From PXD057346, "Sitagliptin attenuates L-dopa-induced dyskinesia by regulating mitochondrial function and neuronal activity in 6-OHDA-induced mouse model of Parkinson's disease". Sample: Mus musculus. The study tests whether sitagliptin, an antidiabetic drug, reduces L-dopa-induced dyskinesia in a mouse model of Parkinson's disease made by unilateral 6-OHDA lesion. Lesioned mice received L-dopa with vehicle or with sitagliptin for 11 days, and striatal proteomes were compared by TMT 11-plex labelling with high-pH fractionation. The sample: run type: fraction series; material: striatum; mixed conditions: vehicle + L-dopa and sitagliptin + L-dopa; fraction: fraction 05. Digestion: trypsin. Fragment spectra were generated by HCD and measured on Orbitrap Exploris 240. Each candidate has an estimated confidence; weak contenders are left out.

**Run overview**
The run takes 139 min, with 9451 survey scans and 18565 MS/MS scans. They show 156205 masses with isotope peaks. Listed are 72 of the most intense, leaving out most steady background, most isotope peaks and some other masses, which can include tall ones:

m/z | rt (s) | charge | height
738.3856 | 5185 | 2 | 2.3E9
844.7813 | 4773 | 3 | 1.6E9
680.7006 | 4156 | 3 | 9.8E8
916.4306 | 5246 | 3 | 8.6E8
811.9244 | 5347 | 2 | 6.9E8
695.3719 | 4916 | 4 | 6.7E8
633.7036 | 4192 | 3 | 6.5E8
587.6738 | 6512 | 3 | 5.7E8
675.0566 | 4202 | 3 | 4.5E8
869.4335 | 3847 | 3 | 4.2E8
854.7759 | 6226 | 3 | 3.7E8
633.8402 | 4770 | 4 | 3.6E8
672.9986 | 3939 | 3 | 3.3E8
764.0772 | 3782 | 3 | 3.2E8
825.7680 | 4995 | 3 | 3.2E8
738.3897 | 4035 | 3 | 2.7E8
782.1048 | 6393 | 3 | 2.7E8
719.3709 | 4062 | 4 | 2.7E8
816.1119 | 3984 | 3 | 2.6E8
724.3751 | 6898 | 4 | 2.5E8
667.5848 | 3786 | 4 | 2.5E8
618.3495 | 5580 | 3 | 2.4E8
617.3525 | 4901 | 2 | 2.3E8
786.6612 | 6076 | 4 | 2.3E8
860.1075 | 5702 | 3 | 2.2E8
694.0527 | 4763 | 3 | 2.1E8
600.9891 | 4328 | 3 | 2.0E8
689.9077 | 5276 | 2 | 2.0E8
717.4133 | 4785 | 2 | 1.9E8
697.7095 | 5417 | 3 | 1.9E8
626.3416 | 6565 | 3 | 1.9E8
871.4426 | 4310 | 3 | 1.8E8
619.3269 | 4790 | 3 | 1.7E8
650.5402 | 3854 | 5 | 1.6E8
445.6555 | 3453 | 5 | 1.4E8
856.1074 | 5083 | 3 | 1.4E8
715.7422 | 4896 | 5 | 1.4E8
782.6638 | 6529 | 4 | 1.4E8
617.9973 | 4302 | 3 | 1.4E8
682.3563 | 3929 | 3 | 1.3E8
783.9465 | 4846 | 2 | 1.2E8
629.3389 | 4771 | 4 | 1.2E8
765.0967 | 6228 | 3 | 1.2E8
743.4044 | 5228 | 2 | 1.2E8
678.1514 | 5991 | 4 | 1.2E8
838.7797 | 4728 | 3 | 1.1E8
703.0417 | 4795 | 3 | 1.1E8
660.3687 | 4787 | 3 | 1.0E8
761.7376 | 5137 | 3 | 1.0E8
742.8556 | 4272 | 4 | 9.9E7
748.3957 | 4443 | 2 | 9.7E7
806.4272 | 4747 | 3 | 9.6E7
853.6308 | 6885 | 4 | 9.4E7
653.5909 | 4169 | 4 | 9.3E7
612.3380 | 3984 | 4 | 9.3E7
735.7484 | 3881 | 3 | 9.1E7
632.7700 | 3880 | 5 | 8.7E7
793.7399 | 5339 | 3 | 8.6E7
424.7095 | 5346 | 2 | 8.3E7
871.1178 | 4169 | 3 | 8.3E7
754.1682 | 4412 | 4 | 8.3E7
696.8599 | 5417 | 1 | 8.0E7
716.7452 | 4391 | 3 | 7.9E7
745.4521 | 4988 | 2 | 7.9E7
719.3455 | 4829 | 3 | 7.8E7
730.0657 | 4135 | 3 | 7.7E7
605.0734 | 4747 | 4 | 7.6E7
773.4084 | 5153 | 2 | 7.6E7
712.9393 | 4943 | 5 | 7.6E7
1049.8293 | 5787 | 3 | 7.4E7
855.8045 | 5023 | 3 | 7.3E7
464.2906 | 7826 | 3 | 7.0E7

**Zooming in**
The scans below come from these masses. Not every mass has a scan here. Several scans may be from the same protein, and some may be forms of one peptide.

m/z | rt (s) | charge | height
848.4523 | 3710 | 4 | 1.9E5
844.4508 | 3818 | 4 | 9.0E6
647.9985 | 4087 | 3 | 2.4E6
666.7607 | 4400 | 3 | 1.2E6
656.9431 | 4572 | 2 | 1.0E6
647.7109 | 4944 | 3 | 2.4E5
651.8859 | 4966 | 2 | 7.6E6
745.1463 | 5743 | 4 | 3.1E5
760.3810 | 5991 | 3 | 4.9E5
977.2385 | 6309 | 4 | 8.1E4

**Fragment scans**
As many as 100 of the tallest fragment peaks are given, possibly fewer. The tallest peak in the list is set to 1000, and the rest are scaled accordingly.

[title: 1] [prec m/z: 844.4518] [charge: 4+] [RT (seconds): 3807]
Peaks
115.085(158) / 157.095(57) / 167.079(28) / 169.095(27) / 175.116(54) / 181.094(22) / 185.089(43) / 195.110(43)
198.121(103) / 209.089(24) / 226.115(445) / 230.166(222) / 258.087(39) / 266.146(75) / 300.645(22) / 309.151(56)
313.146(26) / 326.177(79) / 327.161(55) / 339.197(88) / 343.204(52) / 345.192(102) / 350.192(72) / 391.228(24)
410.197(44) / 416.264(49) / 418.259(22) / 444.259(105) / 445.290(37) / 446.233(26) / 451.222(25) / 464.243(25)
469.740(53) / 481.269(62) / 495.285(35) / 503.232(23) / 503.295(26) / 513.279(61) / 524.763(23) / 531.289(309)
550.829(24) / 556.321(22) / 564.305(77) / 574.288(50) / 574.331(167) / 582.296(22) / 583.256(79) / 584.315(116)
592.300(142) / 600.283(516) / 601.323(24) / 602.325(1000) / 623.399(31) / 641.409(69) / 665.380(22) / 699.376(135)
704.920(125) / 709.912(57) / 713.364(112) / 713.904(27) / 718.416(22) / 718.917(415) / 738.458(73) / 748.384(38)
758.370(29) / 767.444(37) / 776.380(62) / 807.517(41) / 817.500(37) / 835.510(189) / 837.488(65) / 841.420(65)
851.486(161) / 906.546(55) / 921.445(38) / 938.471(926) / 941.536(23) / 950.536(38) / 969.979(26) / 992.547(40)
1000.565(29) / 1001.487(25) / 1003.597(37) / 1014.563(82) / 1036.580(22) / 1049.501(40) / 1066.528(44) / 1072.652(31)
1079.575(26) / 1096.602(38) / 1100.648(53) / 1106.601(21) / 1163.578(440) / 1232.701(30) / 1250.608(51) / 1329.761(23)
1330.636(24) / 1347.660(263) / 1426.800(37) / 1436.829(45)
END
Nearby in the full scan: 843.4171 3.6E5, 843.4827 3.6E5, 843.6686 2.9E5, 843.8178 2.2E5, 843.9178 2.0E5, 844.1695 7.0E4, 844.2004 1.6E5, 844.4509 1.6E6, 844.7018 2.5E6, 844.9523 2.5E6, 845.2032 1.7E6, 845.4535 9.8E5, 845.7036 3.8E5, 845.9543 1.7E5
Matched peaks:
ion	m/z
internal PS-CO	157.095
internal PS-H2O	167.079
internal AP	169.095
y1	175.116
internal PS	185.089
internal PP	195.110
internal QP-CO	198.121
internal QP	226.115
whole tag	230.166
internal PC[+57.0215]	258.087
internal APP	266.146
y5++	300.645
internal PTQ-H2O	309.151
internal QPS	313.146
y3-NH3	326.177
internal PTQ	327.161
internal PQI	339.197
y3	343.204
b1	345.192
internal PPPV	391.228
internal QPSP	410.197
a2	416.264
b2	444.259
internal SK[+229.1629]	445.290
internal PQPQ	451.222
internal PPAPT	464.243
y8++	469.740
y4	503.232
a3	503.295
b3-H2O	513.279
b3	531.289
internal PQPQI	564.305
a4	574.331
y10++	582.296
y5-NH3	583.256
b4-H2O	584.315
internal PPAPTQ	592.300
y5	600.283
b4	602.325
internal K[+229.1629]PPA	623.399
internal PVSK[+229.1629]	641.409
b5	699.376
b10-H2O++	709.912
y6	713.364
b10++	718.917
internal PPVSK[+229.1629]	738.458
b11++	767.444
internal PPPVSK[+229.1629]	835.510
y7	841.420
b13++	851.486
y8-NH3	921.445
y8	938.471
b15-H2O++	941.536
b15++	950.536
y18++	969.979
b8	992.547
b16++	1014.563
y9-NH3	1049.501
y9	1066.528
b9	1079.575
b18++	1106.601
y10	1163.578
y11	1250.608
y12-NH3	1330.636
y12	1347.660
b10	1436.829
Peptide: [+229.1629]-DVSAPPPVSK[+229.1629]PPAPTQPSPQPQIPC[+57.0215]PAR (confidence 99%)

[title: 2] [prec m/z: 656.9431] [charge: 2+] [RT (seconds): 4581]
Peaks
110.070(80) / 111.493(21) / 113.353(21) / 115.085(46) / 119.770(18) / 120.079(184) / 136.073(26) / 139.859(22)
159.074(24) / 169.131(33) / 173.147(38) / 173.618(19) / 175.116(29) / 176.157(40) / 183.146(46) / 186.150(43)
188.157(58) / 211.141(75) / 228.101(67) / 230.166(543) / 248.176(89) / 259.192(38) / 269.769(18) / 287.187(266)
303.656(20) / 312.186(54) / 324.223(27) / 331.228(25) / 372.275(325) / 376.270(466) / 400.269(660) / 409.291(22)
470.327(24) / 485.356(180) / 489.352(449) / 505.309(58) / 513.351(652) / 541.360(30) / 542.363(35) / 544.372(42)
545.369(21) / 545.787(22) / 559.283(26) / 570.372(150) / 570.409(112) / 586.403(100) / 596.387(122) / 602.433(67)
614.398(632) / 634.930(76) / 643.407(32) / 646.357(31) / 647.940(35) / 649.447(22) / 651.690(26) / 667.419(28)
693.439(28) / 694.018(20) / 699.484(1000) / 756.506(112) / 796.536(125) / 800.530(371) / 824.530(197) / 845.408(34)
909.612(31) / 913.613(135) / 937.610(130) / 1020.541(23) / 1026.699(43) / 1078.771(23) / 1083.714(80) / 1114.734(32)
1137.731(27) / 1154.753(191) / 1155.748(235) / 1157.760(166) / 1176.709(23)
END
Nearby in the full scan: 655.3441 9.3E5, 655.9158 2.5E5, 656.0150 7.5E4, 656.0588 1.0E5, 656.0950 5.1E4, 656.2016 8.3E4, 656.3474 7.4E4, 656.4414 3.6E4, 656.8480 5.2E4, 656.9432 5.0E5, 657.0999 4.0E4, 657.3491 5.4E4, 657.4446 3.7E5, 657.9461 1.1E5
Matched peaks:
ion	m/z
internal PI-CO	183.146
internal PI	211.141
whole tag	230.166
a1	259.192
b1	287.187
internal ITP	312.186
internal PII	324.223
a2	372.275
y1	376.270
b2	400.269
a3	485.356
y2	489.352
b3	513.351
a4	586.403
b4-H2O	596.387
y3	602.433
b4	614.398
precursor-H2O++	647.940
b5-H2O	693.439
y4	699.484
a6	796.536
y5	800.530
b6	824.530
a7	909.612
y6	913.613
b7	937.610
y7	1026.699
Peptide: [+229.1629]-GLITPIIK[+229.1629] (confidence 99%)

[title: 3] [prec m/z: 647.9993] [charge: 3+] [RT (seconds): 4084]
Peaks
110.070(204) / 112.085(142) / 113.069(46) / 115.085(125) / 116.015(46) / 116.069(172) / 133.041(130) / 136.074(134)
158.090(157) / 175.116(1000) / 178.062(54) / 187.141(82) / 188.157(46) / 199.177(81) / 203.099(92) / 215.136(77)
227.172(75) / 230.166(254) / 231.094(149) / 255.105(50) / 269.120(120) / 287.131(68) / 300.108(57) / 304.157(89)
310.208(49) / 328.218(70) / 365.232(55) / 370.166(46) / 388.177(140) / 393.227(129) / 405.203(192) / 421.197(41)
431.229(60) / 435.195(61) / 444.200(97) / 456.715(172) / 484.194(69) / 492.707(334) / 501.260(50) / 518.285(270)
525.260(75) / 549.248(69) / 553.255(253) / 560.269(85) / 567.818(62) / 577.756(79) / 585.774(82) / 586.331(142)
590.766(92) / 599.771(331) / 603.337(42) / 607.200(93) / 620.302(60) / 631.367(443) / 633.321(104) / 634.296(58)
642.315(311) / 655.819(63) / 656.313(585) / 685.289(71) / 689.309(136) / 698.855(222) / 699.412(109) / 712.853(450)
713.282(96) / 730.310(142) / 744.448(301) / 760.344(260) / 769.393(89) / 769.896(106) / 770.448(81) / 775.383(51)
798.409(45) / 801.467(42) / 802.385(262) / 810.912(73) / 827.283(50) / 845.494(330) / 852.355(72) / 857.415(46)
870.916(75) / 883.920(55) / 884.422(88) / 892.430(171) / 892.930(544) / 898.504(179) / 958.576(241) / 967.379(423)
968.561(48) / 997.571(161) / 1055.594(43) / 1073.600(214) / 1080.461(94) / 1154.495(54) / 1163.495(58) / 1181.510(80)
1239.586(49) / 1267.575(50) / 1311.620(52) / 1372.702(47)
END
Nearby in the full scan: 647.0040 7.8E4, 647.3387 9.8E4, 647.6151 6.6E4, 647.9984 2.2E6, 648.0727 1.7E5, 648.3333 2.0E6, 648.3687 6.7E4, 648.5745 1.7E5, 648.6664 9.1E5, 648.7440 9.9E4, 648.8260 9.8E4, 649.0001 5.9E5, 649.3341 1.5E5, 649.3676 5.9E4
Matched peaks:
ion	m/z
R-NH3 immonium	112.085
C(cam) immonium	133.041
Y immonium	136.074
y1-NH3	158.090
y1	175.116
internal LT-CO	187.141
internal LL-CO	199.177
internal TE-CO	203.099
internal LT	215.136
internal LL	227.172
whole tag	230.166
internal TE	231.094
y2-NH3	287.131
y2	304.157
internal LTL-H2O	310.208
internal LTL	328.218
a1	365.232
y3-NH3	388.177
b1	393.227
y3	405.203
b4++	435.195
b5-NH3++	484.194
b5++	492.707
y4-NH3	501.260
y4	518.285
a2	525.260
b6++	549.248
b2	553.255
b7-H2O++	590.766
b7++	599.771
y5	631.367
b8++	656.313
a3	685.289
b9++	712.853
b3	713.282
y6	744.448
b10++	769.393
b10++ iso1	769.896
y12++	775.383
b11-H2O++	810.912
y7	845.494
b4-NH3	852.355
y8	958.576
b5-NH3	967.379
y9-H2O	1055.594
y9	1073.600
b6-NH3	1080.461
b7-NH3	1181.510
b8	1311.620
y11-NH3	1372.702
Peptide: [+229.1629]-YC[+57.0215]C[+57.0215]RDLTLLITER (confidence 99%)

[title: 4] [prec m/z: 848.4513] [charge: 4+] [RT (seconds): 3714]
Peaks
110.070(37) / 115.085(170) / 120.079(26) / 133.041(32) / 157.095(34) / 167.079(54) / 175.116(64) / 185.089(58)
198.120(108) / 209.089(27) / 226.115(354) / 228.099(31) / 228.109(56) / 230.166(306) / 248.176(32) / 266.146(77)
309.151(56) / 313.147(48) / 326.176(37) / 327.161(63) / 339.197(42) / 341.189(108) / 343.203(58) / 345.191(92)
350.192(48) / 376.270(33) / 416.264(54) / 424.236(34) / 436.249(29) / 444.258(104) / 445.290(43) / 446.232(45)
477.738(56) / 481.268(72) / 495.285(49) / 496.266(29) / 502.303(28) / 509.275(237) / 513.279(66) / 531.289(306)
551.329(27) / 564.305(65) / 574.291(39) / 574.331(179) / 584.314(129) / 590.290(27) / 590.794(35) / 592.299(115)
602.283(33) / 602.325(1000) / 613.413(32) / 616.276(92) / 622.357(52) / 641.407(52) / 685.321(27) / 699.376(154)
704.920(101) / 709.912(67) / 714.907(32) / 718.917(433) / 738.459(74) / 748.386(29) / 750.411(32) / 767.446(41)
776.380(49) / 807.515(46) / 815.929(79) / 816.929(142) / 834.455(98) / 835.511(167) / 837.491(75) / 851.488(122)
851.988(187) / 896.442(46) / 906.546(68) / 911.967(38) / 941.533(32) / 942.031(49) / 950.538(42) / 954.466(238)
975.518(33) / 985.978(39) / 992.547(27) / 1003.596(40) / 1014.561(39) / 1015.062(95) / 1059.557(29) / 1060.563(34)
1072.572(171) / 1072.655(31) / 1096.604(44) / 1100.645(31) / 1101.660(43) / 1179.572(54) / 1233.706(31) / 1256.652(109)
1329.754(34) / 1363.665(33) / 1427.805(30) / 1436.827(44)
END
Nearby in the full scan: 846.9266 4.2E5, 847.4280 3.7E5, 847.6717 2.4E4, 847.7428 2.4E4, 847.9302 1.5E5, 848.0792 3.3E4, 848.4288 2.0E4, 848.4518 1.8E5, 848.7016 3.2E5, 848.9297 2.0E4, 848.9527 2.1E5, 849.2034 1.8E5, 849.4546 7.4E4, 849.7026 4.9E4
Relative to scan 1, the neutral mass is about 16.00 Da heavier. Recurring here: that scan's b10, b10++, b11++, b13++, b15++, b16++, y1 and y3. Moved by the same mass, divided by the ion's charge: scan 1's y5 to 616.276, y8 to 954.466, y8++ to 477.738, y10 to 1179.572, y10++ to 590.290.
Matched peaks:
ion	m/z
C(cam) immonium	133.041
internal PS-CO	157.095
internal PS-H2O	167.079
y1	175.116
internal PS	185.089
internal QP-CO	198.120
internal QP	226.115
whole tag	230.166
internal APP	266.146
internal PTQ-H2O	309.151
internal QPS	313.147
y3-NH3	326.176
internal PTQ	327.161
internal PQI	339.197
y3	343.203
b1	345.191
a2	416.264
b2	444.258
internal SK[+229.1629]	445.290
y8++	477.738
b3-H2O	513.279
b3	531.289
internal PQPQI	564.305
a4	574.331
b4-H2O	584.314
y10++	590.290
y10++ iso1	590.794
internal PPAPTQ	592.299
b4	602.325
y5	616.276
internal PVSK[+229.1629]	641.407
b5	699.376
b10-H2O++	709.912
b10++	718.917
internal PPVSK[+229.1629]	738.459
b11++	767.446
internal PPPVSK[+229.1629]	835.511
b13++	851.488
b13++ iso1	851.988
b15-H2O++	941.533
b15-NH3++	942.031
b15++	950.538
y8	954.466
b8	992.547
b16++	1014.561
y10	1179.572
y12	1363.665
b10	1436.827
Peptide: [+229.1629]-DVSAPPPVSK[+229.1629]PPAPTQPSPQPQIP[+15.9949]C[+57.0215]PAR (confidence 70%); or something unlisted (confidence 30%)

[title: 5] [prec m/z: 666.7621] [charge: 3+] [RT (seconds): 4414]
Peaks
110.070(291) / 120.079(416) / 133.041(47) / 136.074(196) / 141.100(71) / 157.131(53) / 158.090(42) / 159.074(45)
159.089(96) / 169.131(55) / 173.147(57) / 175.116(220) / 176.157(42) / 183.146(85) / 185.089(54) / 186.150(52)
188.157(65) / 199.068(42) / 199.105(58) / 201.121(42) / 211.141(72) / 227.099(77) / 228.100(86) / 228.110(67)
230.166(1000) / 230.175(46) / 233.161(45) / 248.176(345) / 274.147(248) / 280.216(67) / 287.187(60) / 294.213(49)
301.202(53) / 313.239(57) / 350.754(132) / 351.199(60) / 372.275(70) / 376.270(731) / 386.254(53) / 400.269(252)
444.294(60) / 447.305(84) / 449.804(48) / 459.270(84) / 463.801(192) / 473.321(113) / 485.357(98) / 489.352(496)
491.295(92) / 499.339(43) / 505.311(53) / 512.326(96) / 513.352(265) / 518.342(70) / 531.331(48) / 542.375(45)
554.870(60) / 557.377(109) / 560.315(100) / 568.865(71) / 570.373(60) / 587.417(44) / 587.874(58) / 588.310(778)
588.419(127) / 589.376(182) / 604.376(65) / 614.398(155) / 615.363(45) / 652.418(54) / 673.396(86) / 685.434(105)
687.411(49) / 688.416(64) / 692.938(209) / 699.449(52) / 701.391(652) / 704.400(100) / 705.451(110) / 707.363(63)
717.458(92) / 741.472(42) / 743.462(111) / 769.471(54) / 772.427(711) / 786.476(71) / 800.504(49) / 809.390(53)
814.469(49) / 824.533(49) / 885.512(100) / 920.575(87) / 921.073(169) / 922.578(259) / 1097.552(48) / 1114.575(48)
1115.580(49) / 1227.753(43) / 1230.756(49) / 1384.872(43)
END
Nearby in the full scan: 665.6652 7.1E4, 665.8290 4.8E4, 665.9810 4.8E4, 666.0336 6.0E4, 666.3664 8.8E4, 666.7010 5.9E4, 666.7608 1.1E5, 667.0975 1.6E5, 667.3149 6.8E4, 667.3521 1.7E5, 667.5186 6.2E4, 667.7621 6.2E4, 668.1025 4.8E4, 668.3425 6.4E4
Relative to scan 2, this peptide measures about 685.39 Da heavier. The peaks in common include scan 2's b1, b2, b3, b4, b6 and y1. Moved by the same mass: scan 2's y4 to 1384.872 (y9 here).
Matched peaks:
ion	m/z
whole tag	230.166
b1	287.187
a2	372.275
y1	376.270
b2	400.269
y2	447.305
a3	485.357
b3	513.352
y3	518.342
y6++	531.331
y7++	587.874
y4	589.376
b4	614.398
y9++	692.938
internal IIK[+229.1629]D	699.449
y5	704.400
b9++	705.451
y10++	743.462
b6	824.533
y9	1384.872
Peptide: [+229.1629]-GLITPIIK[+229.1629]DAAAK[+229.1629] (confidence 99%)

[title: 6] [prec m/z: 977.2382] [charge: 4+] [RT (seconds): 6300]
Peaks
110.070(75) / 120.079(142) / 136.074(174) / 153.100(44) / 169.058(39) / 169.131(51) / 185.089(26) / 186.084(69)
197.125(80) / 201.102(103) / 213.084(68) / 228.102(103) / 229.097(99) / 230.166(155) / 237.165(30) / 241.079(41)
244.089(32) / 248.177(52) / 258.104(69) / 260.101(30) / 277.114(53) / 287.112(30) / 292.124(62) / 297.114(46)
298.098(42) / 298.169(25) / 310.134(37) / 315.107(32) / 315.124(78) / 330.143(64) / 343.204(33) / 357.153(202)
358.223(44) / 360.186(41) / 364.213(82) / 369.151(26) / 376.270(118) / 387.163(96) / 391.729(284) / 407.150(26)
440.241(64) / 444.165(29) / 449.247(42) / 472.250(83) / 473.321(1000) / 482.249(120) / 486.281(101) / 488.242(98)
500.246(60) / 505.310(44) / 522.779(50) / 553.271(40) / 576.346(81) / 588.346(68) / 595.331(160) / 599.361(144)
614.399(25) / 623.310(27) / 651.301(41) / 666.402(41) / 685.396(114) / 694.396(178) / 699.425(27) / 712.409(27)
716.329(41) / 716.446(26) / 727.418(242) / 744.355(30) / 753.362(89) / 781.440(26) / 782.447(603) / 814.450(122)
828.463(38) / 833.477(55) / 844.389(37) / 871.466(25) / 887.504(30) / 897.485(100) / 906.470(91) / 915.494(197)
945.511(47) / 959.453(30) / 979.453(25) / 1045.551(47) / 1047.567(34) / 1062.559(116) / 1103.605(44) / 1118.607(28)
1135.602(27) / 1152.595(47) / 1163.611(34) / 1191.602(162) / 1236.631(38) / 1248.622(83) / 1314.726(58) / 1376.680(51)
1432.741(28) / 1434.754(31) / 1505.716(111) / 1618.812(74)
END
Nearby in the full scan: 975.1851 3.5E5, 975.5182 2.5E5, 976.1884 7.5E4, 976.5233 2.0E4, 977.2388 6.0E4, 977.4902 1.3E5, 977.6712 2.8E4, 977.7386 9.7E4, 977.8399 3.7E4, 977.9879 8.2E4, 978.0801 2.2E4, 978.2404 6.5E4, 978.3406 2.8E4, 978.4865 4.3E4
Matched peaks:
ion	m/z
F immonium	120.079
Y immonium	136.074
internal PV-CO	169.131
internal PD-CO	185.089
internal GQ	186.084
internal PV	197.125
internal PM-CO	201.102
internal PD	213.084
internal PM	229.097
whole tag	230.166
y2++	237.165
internal QE	258.104
internal MQ	260.101
internal FE	277.114
internal YQ	292.124
internal EGQ-H2O	297.114
internal PPD	310.134
internal EGQ	315.124
internal PMT	330.143
y4++	343.204
internal PMQ	357.153
b1	358.223
internal PVY	360.186
y1	376.270
internal PMTG	387.163
y5++	391.729
internal EGQE	444.165
y2	473.321
b2	486.281
internal QPVY	488.242
internal PMTGI	500.246
internal PMQPV	553.271
y3	588.346
b3	599.361
internal PVYQY	651.301
y4	685.396
a4	699.425
internal PMQPVY	716.329
b4	727.418
y5	782.447
b5	814.450
a6	887.504
b6-H2O	897.485
b6	915.494
y6	945.511
b7	1062.559
a8	1163.611
b8	1191.602
y8	1236.631
b9	1248.622
b10	1376.680
y10	1432.741
b11	1505.716
b12	1618.812
Peptide: [+229.1629]-QQLQSTFEGQEIPMTGIPMQPVYQYPPDPK[+229.1629] (confidence 99%)

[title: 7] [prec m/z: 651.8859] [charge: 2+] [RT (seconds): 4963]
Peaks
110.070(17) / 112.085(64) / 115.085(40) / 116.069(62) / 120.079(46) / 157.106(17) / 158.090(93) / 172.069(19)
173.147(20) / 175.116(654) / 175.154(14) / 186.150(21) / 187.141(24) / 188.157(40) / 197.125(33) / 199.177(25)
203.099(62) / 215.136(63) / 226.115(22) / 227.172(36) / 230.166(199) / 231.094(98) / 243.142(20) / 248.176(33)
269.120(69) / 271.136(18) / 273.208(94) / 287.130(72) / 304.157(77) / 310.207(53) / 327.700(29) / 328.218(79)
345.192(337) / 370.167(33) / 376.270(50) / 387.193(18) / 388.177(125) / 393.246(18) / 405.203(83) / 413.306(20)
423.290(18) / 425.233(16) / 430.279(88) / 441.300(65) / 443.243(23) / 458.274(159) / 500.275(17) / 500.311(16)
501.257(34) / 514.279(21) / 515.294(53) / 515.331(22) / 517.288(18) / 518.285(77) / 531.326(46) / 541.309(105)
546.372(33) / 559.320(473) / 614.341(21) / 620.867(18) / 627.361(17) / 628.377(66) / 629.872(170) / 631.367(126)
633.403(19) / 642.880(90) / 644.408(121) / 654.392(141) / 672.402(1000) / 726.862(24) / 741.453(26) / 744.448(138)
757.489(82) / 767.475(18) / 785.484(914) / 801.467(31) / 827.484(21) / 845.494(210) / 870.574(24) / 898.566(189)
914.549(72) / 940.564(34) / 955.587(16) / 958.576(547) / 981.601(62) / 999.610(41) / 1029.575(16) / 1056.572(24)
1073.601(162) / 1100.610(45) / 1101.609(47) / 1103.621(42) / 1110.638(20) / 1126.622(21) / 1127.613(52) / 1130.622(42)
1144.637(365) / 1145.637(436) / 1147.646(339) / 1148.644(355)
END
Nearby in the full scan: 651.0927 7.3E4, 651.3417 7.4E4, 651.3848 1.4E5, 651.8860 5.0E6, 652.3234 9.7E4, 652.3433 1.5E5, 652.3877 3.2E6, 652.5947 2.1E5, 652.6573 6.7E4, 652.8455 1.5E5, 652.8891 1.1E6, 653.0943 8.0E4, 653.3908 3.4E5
Against scan 3, this peptide measures about 639.22 Da lighter. The peaks in common include that scan's y1, y2, y3, y4, y5, y6, y7 and y8. Shifted by that mass: scan 3's b8 to 672.402 (b4 here).
Matched peaks:
ion	m/z
R-NH3 immonium	112.085
y1-H2O	157.106
y1-NH3	158.090
y1	175.116
internal LT-CO	187.141
internal LT-H2O	197.125
internal LL-CO	199.177
internal TE-CO	203.099
internal LT	215.136
internal LL	227.172
whole tag	230.166
internal TE	231.094
y2-NH3	287.130
y2	304.157
internal LTL-H2O	310.207
internal LTL	328.218
b1	345.192
y3-H2O	387.193
y3-NH3	388.177
y3	405.203
a2	430.279
internal LTLL	441.300
b2	458.274
y4-H2O	500.275
y4-NH3	501.257
y4	518.285
a3	531.326
b3-H2O	541.309
b3	559.320
y5-NH3	614.341
y5	631.367
precursor-H2O++	642.880
a4	644.408
b4-H2O	654.392
b4	672.402
y6	744.448
a5	757.489
b5-H2O	767.475
b5	785.484
y7-H2O	827.484
y7	845.494
a6	870.574
b6	898.566
y8-H2O	940.564
y8	958.576
b7-H2O	981.601
b7	999.610
b8-H2O	1110.638
Peptide: [+229.1629]-DLTLLITER (confidence 99%)

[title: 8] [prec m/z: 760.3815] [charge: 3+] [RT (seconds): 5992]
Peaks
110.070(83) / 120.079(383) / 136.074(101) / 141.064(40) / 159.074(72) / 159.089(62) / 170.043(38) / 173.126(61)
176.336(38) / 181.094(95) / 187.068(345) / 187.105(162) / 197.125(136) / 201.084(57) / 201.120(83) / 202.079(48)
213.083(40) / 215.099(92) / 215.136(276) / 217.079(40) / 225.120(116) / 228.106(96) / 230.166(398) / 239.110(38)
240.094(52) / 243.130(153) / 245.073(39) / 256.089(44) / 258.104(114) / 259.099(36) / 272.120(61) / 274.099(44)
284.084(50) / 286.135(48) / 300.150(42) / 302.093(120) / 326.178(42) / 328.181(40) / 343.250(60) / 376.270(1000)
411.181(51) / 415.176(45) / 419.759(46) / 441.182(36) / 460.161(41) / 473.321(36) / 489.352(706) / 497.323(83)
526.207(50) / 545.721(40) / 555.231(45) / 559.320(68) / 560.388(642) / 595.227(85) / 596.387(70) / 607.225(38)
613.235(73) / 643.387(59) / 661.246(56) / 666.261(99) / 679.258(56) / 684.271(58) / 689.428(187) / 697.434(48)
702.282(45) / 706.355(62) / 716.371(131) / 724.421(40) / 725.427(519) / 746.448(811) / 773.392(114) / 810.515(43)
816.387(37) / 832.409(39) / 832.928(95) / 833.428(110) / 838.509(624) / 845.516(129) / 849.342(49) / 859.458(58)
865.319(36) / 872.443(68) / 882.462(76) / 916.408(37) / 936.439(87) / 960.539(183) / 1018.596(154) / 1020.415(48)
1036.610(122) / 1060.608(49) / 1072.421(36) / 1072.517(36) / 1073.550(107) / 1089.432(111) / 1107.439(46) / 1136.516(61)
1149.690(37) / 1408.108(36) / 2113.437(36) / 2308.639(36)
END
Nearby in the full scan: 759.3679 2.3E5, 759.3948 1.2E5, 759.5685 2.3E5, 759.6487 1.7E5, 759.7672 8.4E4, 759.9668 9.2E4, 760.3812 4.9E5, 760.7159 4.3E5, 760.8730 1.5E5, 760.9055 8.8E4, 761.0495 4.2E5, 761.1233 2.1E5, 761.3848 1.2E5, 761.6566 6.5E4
Matched peaks:
ion	m/z
F immonium	120.079
internal SA-H2O	141.064
internal SA	159.074
internal SL-CO	173.126
internal GE	187.068
internal VD-CO	187.105
internal EA	201.084
internal SL	201.120
internal NS	202.079
internal VD	215.099
a2	215.136
internal ED-CO	217.079
b2-H2O	225.120
whole tag	230.166
internal GEA-H2O	240.094
b2	243.130
internal ED	245.073
internal DSA-H2O	256.089
internal GEA	258.104
internal GNS	259.099
internal DVG	272.120
internal DSA	274.099
internal GED-H2O	284.084
internal VGE	286.135
b3	300.150
internal GED	302.093
internal LVD	328.181
y1	376.270
b4-H2O	411.181
internal LGED	415.176
y2	489.352
b5-H2O	526.207
y3	560.388
b6-H2O	613.235
b7-H2O	684.271
y4	689.428
b7	702.282
y5	746.448
y6	845.516
b8	849.342
y15-H2O++	859.458
y7	960.539
b10	1020.415
b11-H2O	1089.432
b11	1107.439
Peptide: ELGEDSAFGNSLVDVGEALK[+229.1629] (confidence 99%)

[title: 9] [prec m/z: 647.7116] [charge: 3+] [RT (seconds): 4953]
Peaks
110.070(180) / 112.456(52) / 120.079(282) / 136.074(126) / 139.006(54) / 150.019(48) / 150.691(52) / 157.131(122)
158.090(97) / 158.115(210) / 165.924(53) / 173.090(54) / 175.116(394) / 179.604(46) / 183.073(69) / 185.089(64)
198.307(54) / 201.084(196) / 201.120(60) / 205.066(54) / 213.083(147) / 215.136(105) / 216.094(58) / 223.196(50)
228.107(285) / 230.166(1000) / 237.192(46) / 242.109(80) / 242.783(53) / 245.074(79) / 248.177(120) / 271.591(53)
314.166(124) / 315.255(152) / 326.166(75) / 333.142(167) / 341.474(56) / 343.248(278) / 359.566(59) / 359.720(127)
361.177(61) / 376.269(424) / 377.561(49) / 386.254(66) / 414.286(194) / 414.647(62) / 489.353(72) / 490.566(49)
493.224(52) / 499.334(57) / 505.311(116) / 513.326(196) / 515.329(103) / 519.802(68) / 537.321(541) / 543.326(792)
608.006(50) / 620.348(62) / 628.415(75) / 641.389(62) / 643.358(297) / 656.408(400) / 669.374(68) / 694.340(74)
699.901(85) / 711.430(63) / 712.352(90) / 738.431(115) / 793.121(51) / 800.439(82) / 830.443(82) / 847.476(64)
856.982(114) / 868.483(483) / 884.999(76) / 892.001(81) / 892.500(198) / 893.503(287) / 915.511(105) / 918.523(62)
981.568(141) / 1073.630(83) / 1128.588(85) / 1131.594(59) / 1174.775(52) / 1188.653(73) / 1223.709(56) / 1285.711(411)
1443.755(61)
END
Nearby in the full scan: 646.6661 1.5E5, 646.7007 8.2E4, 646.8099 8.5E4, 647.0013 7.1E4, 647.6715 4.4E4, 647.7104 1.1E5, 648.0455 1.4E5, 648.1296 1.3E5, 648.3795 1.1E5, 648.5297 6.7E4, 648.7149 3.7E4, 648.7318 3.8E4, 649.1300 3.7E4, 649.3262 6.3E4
Matched peaks:
ion	m/z
y1-NH3	158.090
y1	175.116
whole tag	230.166
internal AEI	314.166
a1	315.255
internal IPD	326.166
b1	343.248
y4++	359.720
y3	361.177
b2	414.286
a3	515.329
y7++	537.321
b3	543.326
a4	628.415
y9++	643.358
b4	656.408
y10++	699.901
y5-NH3	830.443
y5	847.476
b6	868.483
b7	981.568
y7	1073.630
y8	1188.653
y9	1285.711
Peptide: [+229.1629]-LAEIPDLLEK[+229.1629]GER (confidence 99%)

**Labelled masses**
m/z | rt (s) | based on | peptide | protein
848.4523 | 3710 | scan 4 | [+229.1629]-DVSAPPPVSK[+229.1629]PPAPTQPSPQPQIP[+15.9949]C[+57.0215]PAR (uncertain) | Pdhx, if the peptide is right
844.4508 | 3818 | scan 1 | [+229.1629]-DVSAPPPVSK[+229.1629]PPAPTQPSPQPQIPC[+57.0215]PAR | Pdhx
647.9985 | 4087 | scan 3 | [+229.1629]-YC[+57.0215]C[+57.0215]RDLTLLITER | Shisa4
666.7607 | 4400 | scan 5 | [+229.1629]-GLITPIIK[+229.1629]DAAAK[+229.1629] | Pdhx
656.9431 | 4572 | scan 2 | [+229.1629]-GLITPIIK[+229.1629] | Pdhx
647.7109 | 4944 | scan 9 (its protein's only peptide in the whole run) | [+229.1629]-LAEIPDLLEK[+229.1629]GER | Erbb3 (rests on one peptide)
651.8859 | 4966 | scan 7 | [+229.1629]-DLTLLITER | Shisa4
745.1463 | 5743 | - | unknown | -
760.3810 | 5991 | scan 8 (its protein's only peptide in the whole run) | ELGEDSAFGNSLVDVGEALK[+229.1629] | Sh3gl3 (rests on one peptide)
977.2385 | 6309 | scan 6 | [+229.1629]-QQLQSTFEGQEIPMTGIPMQPVYQYPPDPK[+229.1629] | Shisa4

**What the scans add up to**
- Scans 1, 2 and 5: 3 peptides of Pyruvate dehydrogenase protein X component, mitochondrial (Pdhx, Q8BKZ9). These scans cover residues 146-173 and 372-384 of its 501 residues. Scan 4 may belong here too.
- Scans 3, 6 and 7: 3 peptides of Protein shisa-4 (Shisa4, Q8CA71). These scans cover residues 61-73 and 119-148 of its 197 residues.